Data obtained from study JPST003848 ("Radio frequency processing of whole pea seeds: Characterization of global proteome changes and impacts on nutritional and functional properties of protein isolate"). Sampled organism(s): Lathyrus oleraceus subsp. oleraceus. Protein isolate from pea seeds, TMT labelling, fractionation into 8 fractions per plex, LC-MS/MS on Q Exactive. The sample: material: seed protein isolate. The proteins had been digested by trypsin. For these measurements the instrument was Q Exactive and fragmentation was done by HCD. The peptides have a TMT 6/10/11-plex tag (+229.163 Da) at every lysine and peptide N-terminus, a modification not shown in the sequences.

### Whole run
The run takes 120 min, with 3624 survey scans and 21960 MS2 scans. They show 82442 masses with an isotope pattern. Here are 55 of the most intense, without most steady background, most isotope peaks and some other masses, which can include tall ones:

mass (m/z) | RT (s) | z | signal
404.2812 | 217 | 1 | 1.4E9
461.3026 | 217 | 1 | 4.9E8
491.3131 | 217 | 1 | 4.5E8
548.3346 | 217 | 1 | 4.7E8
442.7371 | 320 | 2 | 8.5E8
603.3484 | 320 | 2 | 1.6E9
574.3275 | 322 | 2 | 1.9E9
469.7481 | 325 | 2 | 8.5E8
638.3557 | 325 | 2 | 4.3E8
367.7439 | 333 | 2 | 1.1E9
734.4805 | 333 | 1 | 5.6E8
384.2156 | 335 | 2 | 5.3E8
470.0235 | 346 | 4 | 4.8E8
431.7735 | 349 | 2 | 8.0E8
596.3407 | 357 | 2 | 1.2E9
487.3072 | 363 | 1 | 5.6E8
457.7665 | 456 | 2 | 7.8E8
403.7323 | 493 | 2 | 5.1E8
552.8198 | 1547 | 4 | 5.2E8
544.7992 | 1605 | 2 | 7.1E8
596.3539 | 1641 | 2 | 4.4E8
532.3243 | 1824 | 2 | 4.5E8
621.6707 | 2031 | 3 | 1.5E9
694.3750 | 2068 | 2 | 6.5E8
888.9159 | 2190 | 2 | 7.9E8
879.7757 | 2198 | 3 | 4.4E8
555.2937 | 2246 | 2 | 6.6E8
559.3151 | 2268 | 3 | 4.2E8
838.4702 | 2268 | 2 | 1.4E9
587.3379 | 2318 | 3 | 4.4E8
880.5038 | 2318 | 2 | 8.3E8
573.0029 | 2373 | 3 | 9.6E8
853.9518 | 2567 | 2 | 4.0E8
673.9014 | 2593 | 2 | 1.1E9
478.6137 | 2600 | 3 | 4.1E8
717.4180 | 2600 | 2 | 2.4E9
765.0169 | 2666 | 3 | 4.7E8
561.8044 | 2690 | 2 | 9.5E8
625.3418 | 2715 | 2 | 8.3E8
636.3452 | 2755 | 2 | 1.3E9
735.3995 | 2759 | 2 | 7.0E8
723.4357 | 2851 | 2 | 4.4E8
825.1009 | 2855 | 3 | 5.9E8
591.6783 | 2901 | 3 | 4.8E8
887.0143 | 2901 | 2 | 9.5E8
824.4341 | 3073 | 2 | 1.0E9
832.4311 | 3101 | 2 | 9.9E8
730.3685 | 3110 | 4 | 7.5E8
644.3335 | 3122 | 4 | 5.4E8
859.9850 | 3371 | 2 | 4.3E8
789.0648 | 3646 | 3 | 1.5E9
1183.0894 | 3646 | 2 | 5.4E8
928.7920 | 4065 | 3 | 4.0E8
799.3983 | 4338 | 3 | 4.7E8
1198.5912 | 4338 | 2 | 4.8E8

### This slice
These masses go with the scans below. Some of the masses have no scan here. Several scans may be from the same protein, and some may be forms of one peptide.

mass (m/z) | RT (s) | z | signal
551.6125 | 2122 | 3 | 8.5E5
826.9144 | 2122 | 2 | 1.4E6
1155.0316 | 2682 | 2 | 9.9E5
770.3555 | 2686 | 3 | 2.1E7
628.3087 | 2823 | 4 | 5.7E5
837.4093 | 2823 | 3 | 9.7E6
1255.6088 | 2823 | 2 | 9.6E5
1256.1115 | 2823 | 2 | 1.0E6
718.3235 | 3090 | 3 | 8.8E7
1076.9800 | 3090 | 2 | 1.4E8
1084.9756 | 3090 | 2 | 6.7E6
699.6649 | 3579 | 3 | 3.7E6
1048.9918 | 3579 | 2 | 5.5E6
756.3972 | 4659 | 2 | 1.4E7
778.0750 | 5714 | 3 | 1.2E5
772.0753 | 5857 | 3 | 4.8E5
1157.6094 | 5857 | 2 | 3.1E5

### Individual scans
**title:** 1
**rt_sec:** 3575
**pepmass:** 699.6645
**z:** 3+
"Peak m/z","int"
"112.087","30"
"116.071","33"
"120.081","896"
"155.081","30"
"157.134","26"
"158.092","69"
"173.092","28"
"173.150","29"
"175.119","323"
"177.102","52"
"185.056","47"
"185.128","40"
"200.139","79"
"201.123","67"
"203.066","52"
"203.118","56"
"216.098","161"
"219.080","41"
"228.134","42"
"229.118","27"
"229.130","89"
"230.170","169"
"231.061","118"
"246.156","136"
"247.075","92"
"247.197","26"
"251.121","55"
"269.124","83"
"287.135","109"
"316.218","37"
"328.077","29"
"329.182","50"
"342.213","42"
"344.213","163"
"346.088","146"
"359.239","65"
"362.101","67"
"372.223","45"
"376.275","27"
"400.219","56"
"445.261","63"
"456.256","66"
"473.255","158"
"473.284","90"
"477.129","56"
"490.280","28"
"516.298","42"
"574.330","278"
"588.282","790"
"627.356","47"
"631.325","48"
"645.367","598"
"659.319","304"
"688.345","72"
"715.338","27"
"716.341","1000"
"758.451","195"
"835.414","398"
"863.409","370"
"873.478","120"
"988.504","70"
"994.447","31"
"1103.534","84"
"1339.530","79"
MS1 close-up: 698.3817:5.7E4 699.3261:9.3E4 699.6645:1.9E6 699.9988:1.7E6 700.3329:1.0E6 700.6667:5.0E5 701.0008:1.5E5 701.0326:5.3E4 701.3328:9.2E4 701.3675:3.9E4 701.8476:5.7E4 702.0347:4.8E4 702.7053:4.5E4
Proposed peptides:
1. NEDAGFMDDDIATNIAR (99%)
Protein: SMP domain-containing protein (KIW84_056654, A0A9D4WYV9)
Annotated peaks:
* 112.087 = immonium R-NH3
* 120.081 = immonium F
* 155.081 = AT-H2O internal
* 157.134 = IA-CO internal
* 158.092 = y1-NH3
* 173.092 = AT internal
* 175.119 = y1
* 185.128 = IA internal
* 200.139 = NI-CO internal
* 201.123 = DI-CO internal
* 203.066 = DD-CO internal
* 216.098 = TN internal
* 219.080 = MD-CO internal
* 228.134 = NI internal
* 229.118 = DI internal
* 229.130 = y2-NH3
* 230.170 = tag ion
* 231.061 = DD internal
* 246.156 = y2
* 247.075 = MD internal
* 269.124 = ATN-H2O internal
* 287.135 = ATN internal
* 316.218 = a1
* 329.182 = TNI internal
* 342.213 = y3-NH3
* 344.213 = b1
* 346.088 = DDD internal
* 359.239 = y3
* 362.101 = MDD internal
* 400.219 = IATN internal
* 445.261 = a2
* 456.256 = y4-NH3
* 473.255 = b2
* 473.284 = y4
* 477.129 = MDDD internal
* 574.330 = y5
* 588.282 = b3
* 627.356 = y6-H2O
* 631.325 = a4
* 645.367 = y6
* 659.319 = b4
* 688.345 = a5
* 716.341 = b5
* 758.451 = y7
* 835.414 = a6
* 863.409 = b6
* 873.478 = y8
* 988.504 = y9
* 994.447 = b7
* 1103.534 = y10
* 1339.530 = b10

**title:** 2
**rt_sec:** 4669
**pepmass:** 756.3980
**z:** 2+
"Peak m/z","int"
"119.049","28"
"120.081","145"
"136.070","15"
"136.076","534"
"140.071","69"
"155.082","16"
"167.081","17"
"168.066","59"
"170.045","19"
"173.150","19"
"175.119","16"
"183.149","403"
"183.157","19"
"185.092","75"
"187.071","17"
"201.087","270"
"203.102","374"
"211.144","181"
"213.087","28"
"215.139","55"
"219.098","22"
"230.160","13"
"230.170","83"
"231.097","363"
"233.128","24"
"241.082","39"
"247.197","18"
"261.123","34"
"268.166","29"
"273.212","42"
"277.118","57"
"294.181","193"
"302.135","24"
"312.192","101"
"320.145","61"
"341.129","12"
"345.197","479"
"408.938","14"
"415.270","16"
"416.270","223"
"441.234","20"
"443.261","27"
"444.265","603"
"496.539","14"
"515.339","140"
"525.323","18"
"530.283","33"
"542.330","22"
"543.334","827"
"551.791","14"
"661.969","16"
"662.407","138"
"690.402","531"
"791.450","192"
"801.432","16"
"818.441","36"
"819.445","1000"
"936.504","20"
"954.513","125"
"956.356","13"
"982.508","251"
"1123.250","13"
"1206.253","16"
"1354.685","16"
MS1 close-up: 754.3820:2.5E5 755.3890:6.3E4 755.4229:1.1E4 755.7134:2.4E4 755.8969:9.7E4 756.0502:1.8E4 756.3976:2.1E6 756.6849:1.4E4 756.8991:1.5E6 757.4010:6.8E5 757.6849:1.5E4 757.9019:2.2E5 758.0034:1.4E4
Proposed peptides:
1. DVVFEYPITEA (99%)
Protein: 40S ribosomal protein S7 (KIW84_011020, A0A9D4YMG3)
Annotated peaks:
* 120.081 = immonium F
* 136.076 = immonium Y
* 183.149 = PI-CO internal
* 201.087 = y2-H2O
* 203.102 = TE-CO internal
* 211.144 = PI internal
* 213.087 = TE-H2O internal
* 215.139 = IT internal
* 219.098 = y2
* 230.170 = tag ion
* 231.097 = TE internal
* 233.128 = YP-CO internal
* 261.123 = YP internal
* 277.118 = FE internal
* 294.181 = PIT-H2O internal
* 302.135 = y3-H2O
* 312.192 = PIT internal
* 320.145 = y3
* 345.197 = b1
* 416.270 = a2
* 441.234 = PITE internal
* 444.265 = b2
* 515.339 = a3
* 525.323 = b3-H2O
* 530.283 = y5
* 543.334 = b3
* 662.407 = a4
* 690.402 = b4
* 791.450 = a5
* 801.432 = b5-H2O
* 819.445 = b5
* 954.513 = a6
* 982.508 = b6

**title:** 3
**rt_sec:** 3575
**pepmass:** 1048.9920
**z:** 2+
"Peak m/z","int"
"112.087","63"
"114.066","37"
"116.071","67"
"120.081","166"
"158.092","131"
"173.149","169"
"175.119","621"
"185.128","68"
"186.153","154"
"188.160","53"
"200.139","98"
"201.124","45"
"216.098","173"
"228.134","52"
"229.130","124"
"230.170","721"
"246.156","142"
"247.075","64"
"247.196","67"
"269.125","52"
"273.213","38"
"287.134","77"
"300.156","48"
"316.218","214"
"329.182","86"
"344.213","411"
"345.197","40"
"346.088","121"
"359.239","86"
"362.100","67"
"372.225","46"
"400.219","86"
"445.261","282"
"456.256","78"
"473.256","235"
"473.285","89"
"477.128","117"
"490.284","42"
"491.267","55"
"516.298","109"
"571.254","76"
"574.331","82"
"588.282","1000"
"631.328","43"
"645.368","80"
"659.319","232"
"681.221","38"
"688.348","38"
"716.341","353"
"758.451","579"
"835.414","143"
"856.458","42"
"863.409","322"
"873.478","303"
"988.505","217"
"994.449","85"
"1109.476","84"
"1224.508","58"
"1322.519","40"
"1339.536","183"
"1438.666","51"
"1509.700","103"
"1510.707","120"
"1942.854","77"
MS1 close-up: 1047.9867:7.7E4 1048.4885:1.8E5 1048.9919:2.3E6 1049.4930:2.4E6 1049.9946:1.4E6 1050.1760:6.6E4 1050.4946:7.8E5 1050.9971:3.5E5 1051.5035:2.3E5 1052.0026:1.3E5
Same neutral mass as scan 1, at another charge and at about the same time. Recurring here: scan 1's y2, y3, y4, y5, y6, y7, y8 and y9.
Proposed peptides:
1. NEDAGFMDDDIATNIAR (99%)
Protein: SMP domain-containing protein (KIW84_056654, A0A9D4WYV9)
Annotated peaks:
* 112.087 = immonium R-NH3
* 120.081 = immonium F
* 158.092 = y1-NH3
* 175.119 = y1
* 185.128 = IA internal
* 200.139 = NI-CO internal
* 216.098 = TN internal
* 228.134 = NI internal
* 229.130 = y2-NH3
* 230.170 = tag ion
* 246.156 = y2
* 247.075 = MD internal
* 269.125 = ATN-H2O internal
* 287.134 = ATN internal
* 300.156 = DIA internal
* 316.218 = a1
* 329.182 = TNI internal
* 344.213 = b1
* 346.088 = DDD internal
* 359.239 = y3
* 362.100 = MDD internal
* 400.219 = IATN internal
* 445.261 = a2
* 456.256 = y4-NH3
* 473.256 = b2
* 473.285 = y4
* 477.128 = MDDD internal
* 571.254 = b3-NH3
* 574.331 = y5
* 588.282 = b3
* 631.328 = a4
* 645.368 = y6
* 659.319 = b4
* 688.348 = a5
* 716.341 = b5
* 758.451 = y7
* 835.414 = a6
* 856.458 = y8-NH3
* 863.409 = b6
* 873.478 = y8
* 988.505 = y9
* 994.449 = b7
* 1109.476 = b8
* 1224.508 = b9
* 1339.536 = b10
* 1438.666 = y13
* 1509.700 = y14
* 1510.707 = y14 isotope

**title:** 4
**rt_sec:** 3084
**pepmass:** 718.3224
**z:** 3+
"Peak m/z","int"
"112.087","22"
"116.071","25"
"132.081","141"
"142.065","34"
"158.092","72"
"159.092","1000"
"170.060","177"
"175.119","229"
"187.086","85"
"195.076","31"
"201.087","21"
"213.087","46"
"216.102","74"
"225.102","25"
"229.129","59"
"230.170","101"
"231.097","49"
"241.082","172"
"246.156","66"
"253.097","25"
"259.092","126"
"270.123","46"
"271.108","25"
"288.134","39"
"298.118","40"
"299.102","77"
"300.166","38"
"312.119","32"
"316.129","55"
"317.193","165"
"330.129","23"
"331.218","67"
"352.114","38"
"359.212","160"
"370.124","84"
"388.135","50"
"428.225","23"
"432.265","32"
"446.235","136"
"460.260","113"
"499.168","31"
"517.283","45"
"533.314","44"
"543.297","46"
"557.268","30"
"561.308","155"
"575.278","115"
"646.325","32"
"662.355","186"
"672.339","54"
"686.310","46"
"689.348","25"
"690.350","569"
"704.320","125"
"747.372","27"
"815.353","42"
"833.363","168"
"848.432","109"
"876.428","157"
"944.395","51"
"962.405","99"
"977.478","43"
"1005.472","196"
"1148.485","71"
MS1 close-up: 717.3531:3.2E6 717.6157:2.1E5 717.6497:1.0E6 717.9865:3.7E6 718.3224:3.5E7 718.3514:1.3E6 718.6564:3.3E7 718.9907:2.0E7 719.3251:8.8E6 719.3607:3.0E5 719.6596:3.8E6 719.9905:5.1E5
Proposed peptides:
1. ETTEWEWEEEEEAAR (99%)
Protein: Cupin type-1 domain-containing protein (KIW84_024656, A0A9D5BCZ9)
Annotated peaks:
* 112.087 = immonium R-NH3
* 158.092 = y1-NH3
* 159.092 = immonium W
* 175.119 = y1
* 201.087 = EA internal
* 213.087 = TE-H2O internal
* 229.129 = y2-NH3
* 230.170 = tag ion
* 231.097 = TE internal
* 241.082 = EE-H2O internal
* 246.156 = y2
* 259.092 = EE internal
* 288.134 = EW-CO internal
* 298.118 = EW-H2O internal
* 300.166 = y3-NH3
* 312.119 = EEA-H2O internal
* 316.129 = EW internal
* 317.193 = y3
* 330.129 = EEA internal
* 331.218 = a1
* 359.212 = b1
* 370.124 = EEE-H2O internal
* 388.135 = EEE internal
* 428.225 = y4-H2O
* 432.265 = a2
* 446.235 = y4
* 460.260 = b2
* 533.314 = a3
* 543.297 = b3-H2O
* 557.268 = y5-H2O
* 561.308 = b3
* 575.278 = y5
* 662.355 = a4
* 672.339 = b4-H2O
* 686.310 = y6-H2O
* 690.350 = b4
* 704.320 = y6
* 815.353 = y7-H2O
* 833.363 = y7
* 848.432 = a5
* 876.428 = b5
* 944.395 = y8-H2O
* 962.405 = y8
* 977.478 = a6
* 1005.472 = b6
* 1148.485 = y9

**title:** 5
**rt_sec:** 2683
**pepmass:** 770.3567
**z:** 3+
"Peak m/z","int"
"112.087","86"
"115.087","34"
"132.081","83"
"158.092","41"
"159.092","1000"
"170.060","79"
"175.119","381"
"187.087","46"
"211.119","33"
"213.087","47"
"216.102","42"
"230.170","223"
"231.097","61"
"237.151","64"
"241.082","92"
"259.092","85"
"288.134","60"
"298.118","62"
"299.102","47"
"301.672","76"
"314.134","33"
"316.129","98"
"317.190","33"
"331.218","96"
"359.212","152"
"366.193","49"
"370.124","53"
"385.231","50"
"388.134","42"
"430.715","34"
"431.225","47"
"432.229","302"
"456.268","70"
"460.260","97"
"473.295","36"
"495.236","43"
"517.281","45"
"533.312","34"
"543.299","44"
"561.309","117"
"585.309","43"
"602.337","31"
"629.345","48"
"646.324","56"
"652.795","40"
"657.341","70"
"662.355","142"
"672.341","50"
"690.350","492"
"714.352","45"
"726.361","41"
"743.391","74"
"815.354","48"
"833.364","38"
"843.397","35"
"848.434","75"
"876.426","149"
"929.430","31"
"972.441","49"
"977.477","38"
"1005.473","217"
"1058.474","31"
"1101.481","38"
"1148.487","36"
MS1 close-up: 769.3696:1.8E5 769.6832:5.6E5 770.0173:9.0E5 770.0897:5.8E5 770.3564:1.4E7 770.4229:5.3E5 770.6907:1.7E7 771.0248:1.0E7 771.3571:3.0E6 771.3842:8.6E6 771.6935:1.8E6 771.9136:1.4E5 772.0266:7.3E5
Relative to scan 4, the neutral mass is about 156.10 Da heavier. Recurring here: that scan's b1, b2, b3, b4, b5, b6 and y1. Moved by the same mass: scan 4's y3 to 473.295 (y4 here), y4 to 602.337 (y5 here).
Proposed peptides:
1. ETTEWEWEEEEEAARR (99%)
Protein: Cupin type-1 domain-containing protein (KIW84_024656, A0A9D5BCZ9)
Annotated peaks:
* 112.087 = immonium R-NH3
* 158.092 = y1-NH3
* 159.092 = immonium W
* 175.119 = y1
* 213.087 = TE-H2O internal
* 230.170 = tag ion
* 231.097 = TE internal
* 237.151 = y4 2+
* 241.082 = EE-H2O internal
* 259.092 = EE internal
* 288.134 = EW-CO internal
* 298.118 = EW-H2O internal
* 301.672 = y5 2+
* 316.129 = EW internal
* 331.218 = y2
* 359.212 = b1
* 366.193 = y6 2+
* 370.124 = EEE-H2O internal
* 385.231 = y3-NH3
* 388.134 = EEE internal
* 430.715 = y7 2+
* 456.268 = y4-NH3
* 460.260 = b2
* 473.295 = y4
* 495.236 = y8 2+
* 533.312 = a3
* 543.299 = b3-H2O
* 561.309 = b3
* 585.309 = y5-NH3
* 602.337 = y5
* 652.795 = y10 2+
* 662.355 = a4
* 672.341 = b4-H2O
* 690.350 = b4
* 714.352 = y6-NH3
* 843.397 = y7-NH3
* 848.434 = a5
* 876.426 = b5
* 972.441 = y8-NH3
* 977.477 = a6
* 1005.473 = b6
* 1101.481 = y9-NH3

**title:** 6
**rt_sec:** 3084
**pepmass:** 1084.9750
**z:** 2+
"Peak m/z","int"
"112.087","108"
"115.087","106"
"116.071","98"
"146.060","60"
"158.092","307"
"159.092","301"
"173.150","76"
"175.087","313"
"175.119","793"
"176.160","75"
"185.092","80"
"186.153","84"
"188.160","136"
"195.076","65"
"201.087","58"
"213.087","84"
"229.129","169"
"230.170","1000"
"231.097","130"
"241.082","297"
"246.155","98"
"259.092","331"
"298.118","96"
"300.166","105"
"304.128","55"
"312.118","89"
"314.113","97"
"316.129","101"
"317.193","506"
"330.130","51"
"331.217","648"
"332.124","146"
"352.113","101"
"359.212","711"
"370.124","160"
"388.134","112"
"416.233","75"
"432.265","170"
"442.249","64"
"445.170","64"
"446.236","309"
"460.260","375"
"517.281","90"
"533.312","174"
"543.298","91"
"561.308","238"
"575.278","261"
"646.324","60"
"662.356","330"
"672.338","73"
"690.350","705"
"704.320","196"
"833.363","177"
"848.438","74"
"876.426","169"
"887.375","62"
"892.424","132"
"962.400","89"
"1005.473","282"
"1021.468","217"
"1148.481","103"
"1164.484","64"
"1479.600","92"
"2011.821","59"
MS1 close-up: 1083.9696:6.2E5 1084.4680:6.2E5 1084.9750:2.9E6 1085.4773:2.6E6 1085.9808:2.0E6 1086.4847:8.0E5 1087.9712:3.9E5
Proposed peptides:
1. ETTEW[Oxidation]EWEEEEEAAR (45%)
2. ETTEWEW[Oxidation]EEEEEAAR (30%)
The site of the modification is ambiguous.
Protein: Cupin type-1 domain-containing protein (KIW84_024656, A0A9D5BCZ9), if the peptide is right
Annotated peaks for the first candidate:
* 112.087 = immonium R-NH3
* 158.092 = y1-NH3
* 159.092 = immonium W
* 175.119 = y1
* 201.087 = EA internal
* 213.087 = TE-H2O internal
* 229.129 = y2-NH3
* 230.170 = tag ion
* 231.097 = TE internal
* 241.082 = EE-H2O internal
* 246.155 = y2
* 259.092 = EE internal
* 298.118 = EW-H2O internal
* 300.166 = y3-NH3
* 304.128 = EW[Oxidation]-CO internal
* 312.118 = EEA-H2O internal
* 314.113 = EW[Oxidation]-H2O internal
* 316.129 = EW internal
* 317.193 = y3
* 330.130 = EEA internal
* 331.217 = a1
* 332.124 = EW[Oxidation] internal
* 359.212 = b1
* 370.124 = EEE-H2O internal
* 388.134 = EEE internal
* 432.265 = a2
* 442.249 = b2-H2O
* 445.170 = EWE internal
* 446.236 = y4
* 460.260 = b2
* 533.312 = a3
* 543.298 = b3-H2O
* 561.308 = b3
* 575.278 = y5
* 662.356 = a4
* 672.338 = b4-H2O
* 690.350 = b4
* 704.320 = y6
* 833.363 = y7
* 892.424 = b5
* 962.400 = y8
* 1021.468 = b6
* 1148.481 = y9
* 1479.600 = y11

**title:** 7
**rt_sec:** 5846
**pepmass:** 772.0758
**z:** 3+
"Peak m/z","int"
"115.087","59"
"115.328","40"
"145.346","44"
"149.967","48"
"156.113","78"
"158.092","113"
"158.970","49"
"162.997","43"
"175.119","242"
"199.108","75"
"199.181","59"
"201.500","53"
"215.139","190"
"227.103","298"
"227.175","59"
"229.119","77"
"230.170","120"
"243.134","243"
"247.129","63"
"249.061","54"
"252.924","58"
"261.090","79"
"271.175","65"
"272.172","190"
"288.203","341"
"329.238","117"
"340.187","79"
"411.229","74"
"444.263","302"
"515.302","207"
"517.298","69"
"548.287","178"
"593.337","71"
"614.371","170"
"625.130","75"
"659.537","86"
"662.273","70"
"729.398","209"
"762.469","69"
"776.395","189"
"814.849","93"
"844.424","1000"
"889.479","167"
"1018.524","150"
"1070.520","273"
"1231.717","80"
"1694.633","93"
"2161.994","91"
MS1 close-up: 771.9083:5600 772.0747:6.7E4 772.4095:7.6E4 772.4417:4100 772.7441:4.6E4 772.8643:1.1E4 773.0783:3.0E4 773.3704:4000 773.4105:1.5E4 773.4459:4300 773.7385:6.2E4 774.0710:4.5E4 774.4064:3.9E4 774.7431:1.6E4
Proposed peptides:
1. VDAVDDPELLELVEMELR (99%)
Protein: Elongation factor Tu (KIW84_032255, A0A9D4XX16)
Annotated peaks:
* 158.092 = y1-NH3
* 175.119 = y1
* 199.108 = PE-CO internal
* 199.181 = LL-CO internal
* 215.139 = EL-CO internal
* 227.103 = PE internal
* 227.175 = LL internal
* 229.119 = VE internal
* 230.170 = tag ion
* 243.134 = EL internal
* 261.090 = EM internal
* 271.175 = y2-NH3
* 288.203 = y2
* 329.238 = b1
* 340.187 = PEL internal
* 444.263 = b2
* 515.302 = b3
* 548.287 = y4
* 614.371 = b4
* 729.398 = b5
* 776.395 = y6
* 844.424 = b6
* 889.479 = y7
* 1018.524 = y8
* 1070.520 = b8

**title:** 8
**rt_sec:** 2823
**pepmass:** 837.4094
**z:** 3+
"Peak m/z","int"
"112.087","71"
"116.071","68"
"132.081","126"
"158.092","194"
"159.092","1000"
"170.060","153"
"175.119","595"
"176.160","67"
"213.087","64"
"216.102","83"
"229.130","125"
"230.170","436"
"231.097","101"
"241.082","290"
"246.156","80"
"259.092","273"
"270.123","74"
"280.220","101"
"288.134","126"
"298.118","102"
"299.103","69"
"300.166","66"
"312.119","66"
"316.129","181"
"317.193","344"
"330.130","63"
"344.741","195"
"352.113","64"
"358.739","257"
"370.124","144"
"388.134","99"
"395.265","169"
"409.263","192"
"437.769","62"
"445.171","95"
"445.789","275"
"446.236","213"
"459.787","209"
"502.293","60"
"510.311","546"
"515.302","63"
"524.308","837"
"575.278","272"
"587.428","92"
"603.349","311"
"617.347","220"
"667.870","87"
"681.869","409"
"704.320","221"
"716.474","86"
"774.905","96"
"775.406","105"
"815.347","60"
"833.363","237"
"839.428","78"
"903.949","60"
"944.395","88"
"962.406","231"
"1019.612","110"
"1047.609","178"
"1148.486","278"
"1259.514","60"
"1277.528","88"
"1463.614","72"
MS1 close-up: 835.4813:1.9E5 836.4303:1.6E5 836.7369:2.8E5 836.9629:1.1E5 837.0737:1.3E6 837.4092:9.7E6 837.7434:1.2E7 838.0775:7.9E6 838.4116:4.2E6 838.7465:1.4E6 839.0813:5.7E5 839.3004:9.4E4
Relative to scan 4, the neutral mass is about 357.26 Da heavier. Shared peaks include scan 4's y2, y3, y4, y5, y6, y7, y8 and y9. Shifted by that mass: scan 4's b1 to 716.474 (b2 here), b4 to 1047.609 (b5 here).
Proposed peptides:
1. KETTEWEWEEEEEAAR (99%)
Protein: Cupin type-1 domain-containing protein (KIW84_024656, A0A9D5BCZ9)
Annotated peaks:
* 112.087 = immonium R-NH3
* 158.092 = y1-NH3
* 159.092 = immonium W
* 175.119 = y1
* 213.087 = ET-H2O internal
* 229.130 = y2-NH3
* 230.170 = tag ion
* 231.097 = ET internal
* 241.082 = EE-H2O internal
* 246.156 = y2
* 259.092 = EE internal
* 288.134 = EW-CO internal
* 298.118 = EW-H2O internal
* 300.166 = y3-NH3
* 312.119 = EEA-H2O internal
* 316.129 = EW internal
* 317.193 = y3
* 330.130 = EEA internal
* 358.739 = b2 2+
* 370.124 = EEE-H2O internal
* 388.134 = EEE internal
* 409.263 = b3 2+
* 445.171 = EWE internal
* 446.236 = y4
* 459.787 = b4 2+
* 515.302 = b5-H2O 2+
* 524.308 = b5 2+
* 575.278 = y5
* 587.428 = b1
* 617.347 = b6 2+
* 681.869 = b7 2+
* 704.320 = y6
* 716.474 = b2
* 774.905 = b8 2+
* 775.406 = b8 2+ isotope
* 815.347 = y7-H2O
* 833.363 = y7
* 839.428 = b9 2+
* 903.949 = b10 2+
* 944.395 = y8-H2O
* 962.406 = y8
* 1019.612 = a5
* 1047.609 = b5
* 1148.486 = y9
* 1259.514 = y10-H2O
* 1277.528 = y10
* 1463.614 = y11

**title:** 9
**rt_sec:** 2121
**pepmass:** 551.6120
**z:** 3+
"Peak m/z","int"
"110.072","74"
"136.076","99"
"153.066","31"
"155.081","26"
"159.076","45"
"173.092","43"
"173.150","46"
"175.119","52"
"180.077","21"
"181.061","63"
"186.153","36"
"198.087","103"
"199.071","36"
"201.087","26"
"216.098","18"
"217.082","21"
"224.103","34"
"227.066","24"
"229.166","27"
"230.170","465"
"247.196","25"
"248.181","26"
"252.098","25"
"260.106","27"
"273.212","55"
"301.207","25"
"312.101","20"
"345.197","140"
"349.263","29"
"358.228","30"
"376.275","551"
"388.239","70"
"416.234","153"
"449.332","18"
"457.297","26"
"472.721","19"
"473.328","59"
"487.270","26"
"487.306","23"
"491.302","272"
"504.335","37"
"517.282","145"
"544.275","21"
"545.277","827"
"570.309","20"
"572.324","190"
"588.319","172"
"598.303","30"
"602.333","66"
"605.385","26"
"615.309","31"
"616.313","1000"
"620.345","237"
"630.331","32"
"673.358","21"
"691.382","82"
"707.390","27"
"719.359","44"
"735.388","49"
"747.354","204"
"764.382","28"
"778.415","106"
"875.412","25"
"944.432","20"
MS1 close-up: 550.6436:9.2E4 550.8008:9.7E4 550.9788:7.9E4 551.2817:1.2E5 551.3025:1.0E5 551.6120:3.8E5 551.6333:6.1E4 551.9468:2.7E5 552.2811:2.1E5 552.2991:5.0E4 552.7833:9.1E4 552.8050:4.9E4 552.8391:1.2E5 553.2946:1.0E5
Proposed peptides:
1. DAEAMQSAEDK (99%)
Protein: SMP domain-containing protein (KIW84_056654, A0A9D4WYV9)
Annotated peaks:
* 159.076 = SA internal
* 173.092 = AE-CO internal
* 198.087 = QS-H2O internal
* 201.087 = AE internal
* 216.098 = QS internal
* 230.170 = tag ion
* 260.106 = MQ internal
* 345.197 = b1
* 376.275 = y1
* 388.239 = a2
* 416.234 = b2
* 491.302 = y2
* 517.282 = a3
* 545.277 = b3
* 588.319 = a4
* 598.303 = b4-H2O
* 602.333 = y3-H2O
* 616.313 = b4
* 620.345 = y3
* 691.382 = y4
* 719.359 = a5
* 747.354 = b5
* 778.415 = y5
* 875.412 = b6
* 944.432 = b7-H2O

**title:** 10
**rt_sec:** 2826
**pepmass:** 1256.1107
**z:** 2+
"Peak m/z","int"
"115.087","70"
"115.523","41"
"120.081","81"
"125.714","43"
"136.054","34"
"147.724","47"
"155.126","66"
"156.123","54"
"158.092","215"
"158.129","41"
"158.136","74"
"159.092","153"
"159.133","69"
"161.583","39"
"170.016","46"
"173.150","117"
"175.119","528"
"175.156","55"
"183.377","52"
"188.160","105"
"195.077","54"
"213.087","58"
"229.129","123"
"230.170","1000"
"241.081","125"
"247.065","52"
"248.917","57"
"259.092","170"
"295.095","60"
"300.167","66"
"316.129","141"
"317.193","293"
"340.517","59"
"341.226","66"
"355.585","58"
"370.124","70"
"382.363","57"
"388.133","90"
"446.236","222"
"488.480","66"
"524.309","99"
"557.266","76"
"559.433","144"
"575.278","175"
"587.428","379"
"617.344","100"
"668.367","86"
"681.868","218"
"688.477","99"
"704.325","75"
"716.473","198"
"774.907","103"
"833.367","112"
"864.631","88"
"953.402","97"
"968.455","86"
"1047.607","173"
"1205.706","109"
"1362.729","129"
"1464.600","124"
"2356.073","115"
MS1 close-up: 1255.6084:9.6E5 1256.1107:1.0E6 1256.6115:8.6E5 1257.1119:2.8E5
Proposed peptides:
1. KETTEWEWEEEEEAAR picked at isotope +1 (99%)
Protein: Cupin type-1 domain-containing protein (KIW84_024656, A0A9D5BCZ9)
Annotated peaks:
* 158.092 = y1-NH3
* 159.092 = immonium W
* 175.119 = y1
* 229.129 = y2-NH3
* 230.170 = tag ion
* 241.081 = EE-H2O internal
* 259.092 = EE internal
* 300.167 = y3-NH3
* 316.129 = EW internal
* 317.193 = y3
* 370.124 = EEE-H2O internal
* 388.133 = EEE internal
* 446.236 = y4
* 557.266 = y5-H2O
* 559.433 = a1
* 575.278 = y5
* 587.428 = b1
* 688.477 = a2
* 704.325 = y6
* 716.473 = b2
* 774.907 = b8 2+
* 833.367 = y7
* 1047.607 = b5
* 1362.729 = b7

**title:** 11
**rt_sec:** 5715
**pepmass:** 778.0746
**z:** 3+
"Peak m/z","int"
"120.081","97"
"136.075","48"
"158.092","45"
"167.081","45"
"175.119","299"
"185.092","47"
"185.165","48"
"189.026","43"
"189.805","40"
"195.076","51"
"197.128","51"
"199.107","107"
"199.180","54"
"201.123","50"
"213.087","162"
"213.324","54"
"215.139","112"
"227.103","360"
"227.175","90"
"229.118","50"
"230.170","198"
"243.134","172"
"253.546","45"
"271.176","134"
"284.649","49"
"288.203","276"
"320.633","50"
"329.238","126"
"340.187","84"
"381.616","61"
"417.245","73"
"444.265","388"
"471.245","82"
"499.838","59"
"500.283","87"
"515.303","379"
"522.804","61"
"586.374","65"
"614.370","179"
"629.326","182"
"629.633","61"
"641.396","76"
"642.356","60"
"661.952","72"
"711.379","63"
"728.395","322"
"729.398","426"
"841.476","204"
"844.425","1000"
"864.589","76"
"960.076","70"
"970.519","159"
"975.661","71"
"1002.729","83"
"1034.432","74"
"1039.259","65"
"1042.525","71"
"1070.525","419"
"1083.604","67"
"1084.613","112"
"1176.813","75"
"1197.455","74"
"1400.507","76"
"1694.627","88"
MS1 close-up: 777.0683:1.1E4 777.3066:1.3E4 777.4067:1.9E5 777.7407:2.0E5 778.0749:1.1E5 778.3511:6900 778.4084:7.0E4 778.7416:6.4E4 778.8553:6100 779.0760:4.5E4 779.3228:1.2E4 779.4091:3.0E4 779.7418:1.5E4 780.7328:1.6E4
Proposed peptides:
1. VDAVDDPELLELVEM[Oxidation]ELR picked at isotope +2 (99%)
Protein: Elongation factor Tu (KIW84_032255, A0A9D4XX16)
Annotated peaks:
* 158.092 = y1-NH3
* 175.119 = y1
* 185.092 = DP-CO internal
* 199.107 = PE-CO internal
* 199.180 = LL-CO internal
* 201.123 = VE-CO internal
* 213.087 = DP internal
* 215.139 = EL-CO internal
* 227.103 = PE internal
* 227.175 = LL internal
* 229.118 = VE internal
* 230.170 = tag ion
* 243.134 = EL internal
* 271.176 = y2-NH3
* 288.203 = y2
* 329.238 = b1
* 340.187 = PEL internal
* 417.245 = y3
* 444.265 = b2
* 471.245 = ELVE internal
* 500.283 = y4-CH4SO
* 515.303 = b3
* 586.374 = a4
* 614.370 = b4
* 629.326 = y5-CH4SO
* 728.395 = y6-CH4SO
* 729.398 = b5
* 841.476 = y7-CH4SO
* 844.425 = b6
* 970.519 = y8-CH4SO
* 1042.525 = a8
* 1070.525 = b8
* 1083.604 = y9-CH4SO
* 1084.613 = y9-CH4SO isotope

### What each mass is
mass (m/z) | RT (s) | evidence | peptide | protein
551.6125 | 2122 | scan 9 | DAEAMQSAEDK | SMP domain-containing protein (A0A9D4WYV9)
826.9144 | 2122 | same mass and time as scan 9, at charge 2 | DAEAMQSAEDK | SMP domain-containing protein (A0A9D4WYV9)
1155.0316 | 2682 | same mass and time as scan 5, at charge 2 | ETTEWEWEEEEEAARR | Cupin type-1 domain-containing protein (A0A9D5BCZ9)
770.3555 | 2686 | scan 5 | ETTEWEWEEEEEAARR | Cupin type-1 domain-containing protein (A0A9D5BCZ9)
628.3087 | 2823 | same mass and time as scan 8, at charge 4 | KETTEWEWEEEEEAAR | Cupin type-1 domain-containing protein (A0A9D5BCZ9)
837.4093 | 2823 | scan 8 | KETTEWEWEEEEEAAR | Cupin type-1 domain-containing protein (A0A9D5BCZ9)
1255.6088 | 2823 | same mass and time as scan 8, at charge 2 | KETTEWEWEEEEEAAR | Cupin type-1 domain-containing protein (A0A9D5BCZ9)
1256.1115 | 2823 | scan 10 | KETTEWEWEEEEEAAR picked at isotope +1 | Cupin type-1 domain-containing protein (A0A9D5BCZ9)
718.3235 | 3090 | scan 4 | ETTEWEWEEEEEAAR | Cupin type-1 domain-containing protein (A0A9D5BCZ9)
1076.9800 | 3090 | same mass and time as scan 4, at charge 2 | ETTEWEWEEEEEAAR | Cupin type-1 domain-containing protein (A0A9D5BCZ9)
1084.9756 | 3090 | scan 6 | ETTEW[Oxidation]EWEEEEEAAR (only a guess) | Cupin type-1 domain-containing protein (A0A9D5BCZ9), if the peptide is right
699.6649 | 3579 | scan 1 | NEDAGFMDDDIATNIAR | SMP domain-containing protein (A0A9D4WYV9)
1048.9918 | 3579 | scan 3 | NEDAGFMDDDIATNIAR | SMP domain-containing protein (A0A9D4WYV9)
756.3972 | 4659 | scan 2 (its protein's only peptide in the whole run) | DVVFEYPITEA | 40S ribosomal protein S7 (A0A9D4YMG3) (rests on one peptide)
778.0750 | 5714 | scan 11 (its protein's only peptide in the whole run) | VDAVDDPELLELVEM[Oxidation]ELR picked at isotope +2 | Elongation factor Tu (A0A9D4XX16) (rests on one peptide)
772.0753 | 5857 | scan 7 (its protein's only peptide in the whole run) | VDAVDDPELLELVEMELR | Elongation factor Tu (A0A9D4XX16) (rests on one peptide)
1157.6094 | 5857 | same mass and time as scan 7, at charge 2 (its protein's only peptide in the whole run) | VDAVDDPELLELVEMELR | Elongation factor Tu (A0A9D4XX16) (rests on one peptide)

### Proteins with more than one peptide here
- Scans 1, 3 and 9: 2 peptides of SMP domain-containing protein (KIW84_056654, A0A9D4WYV9). These scans cover residues 35-45 and 66-82 of its 125 residues.
- Scans 4, 5, 8 and 10: 3 peptides of Cupin type-1 domain-containing protein (KIW84_024656, A0A9D5BCZ9). These scans cover residues 777-793 of its 822 residues. Scan 6 may belong here too.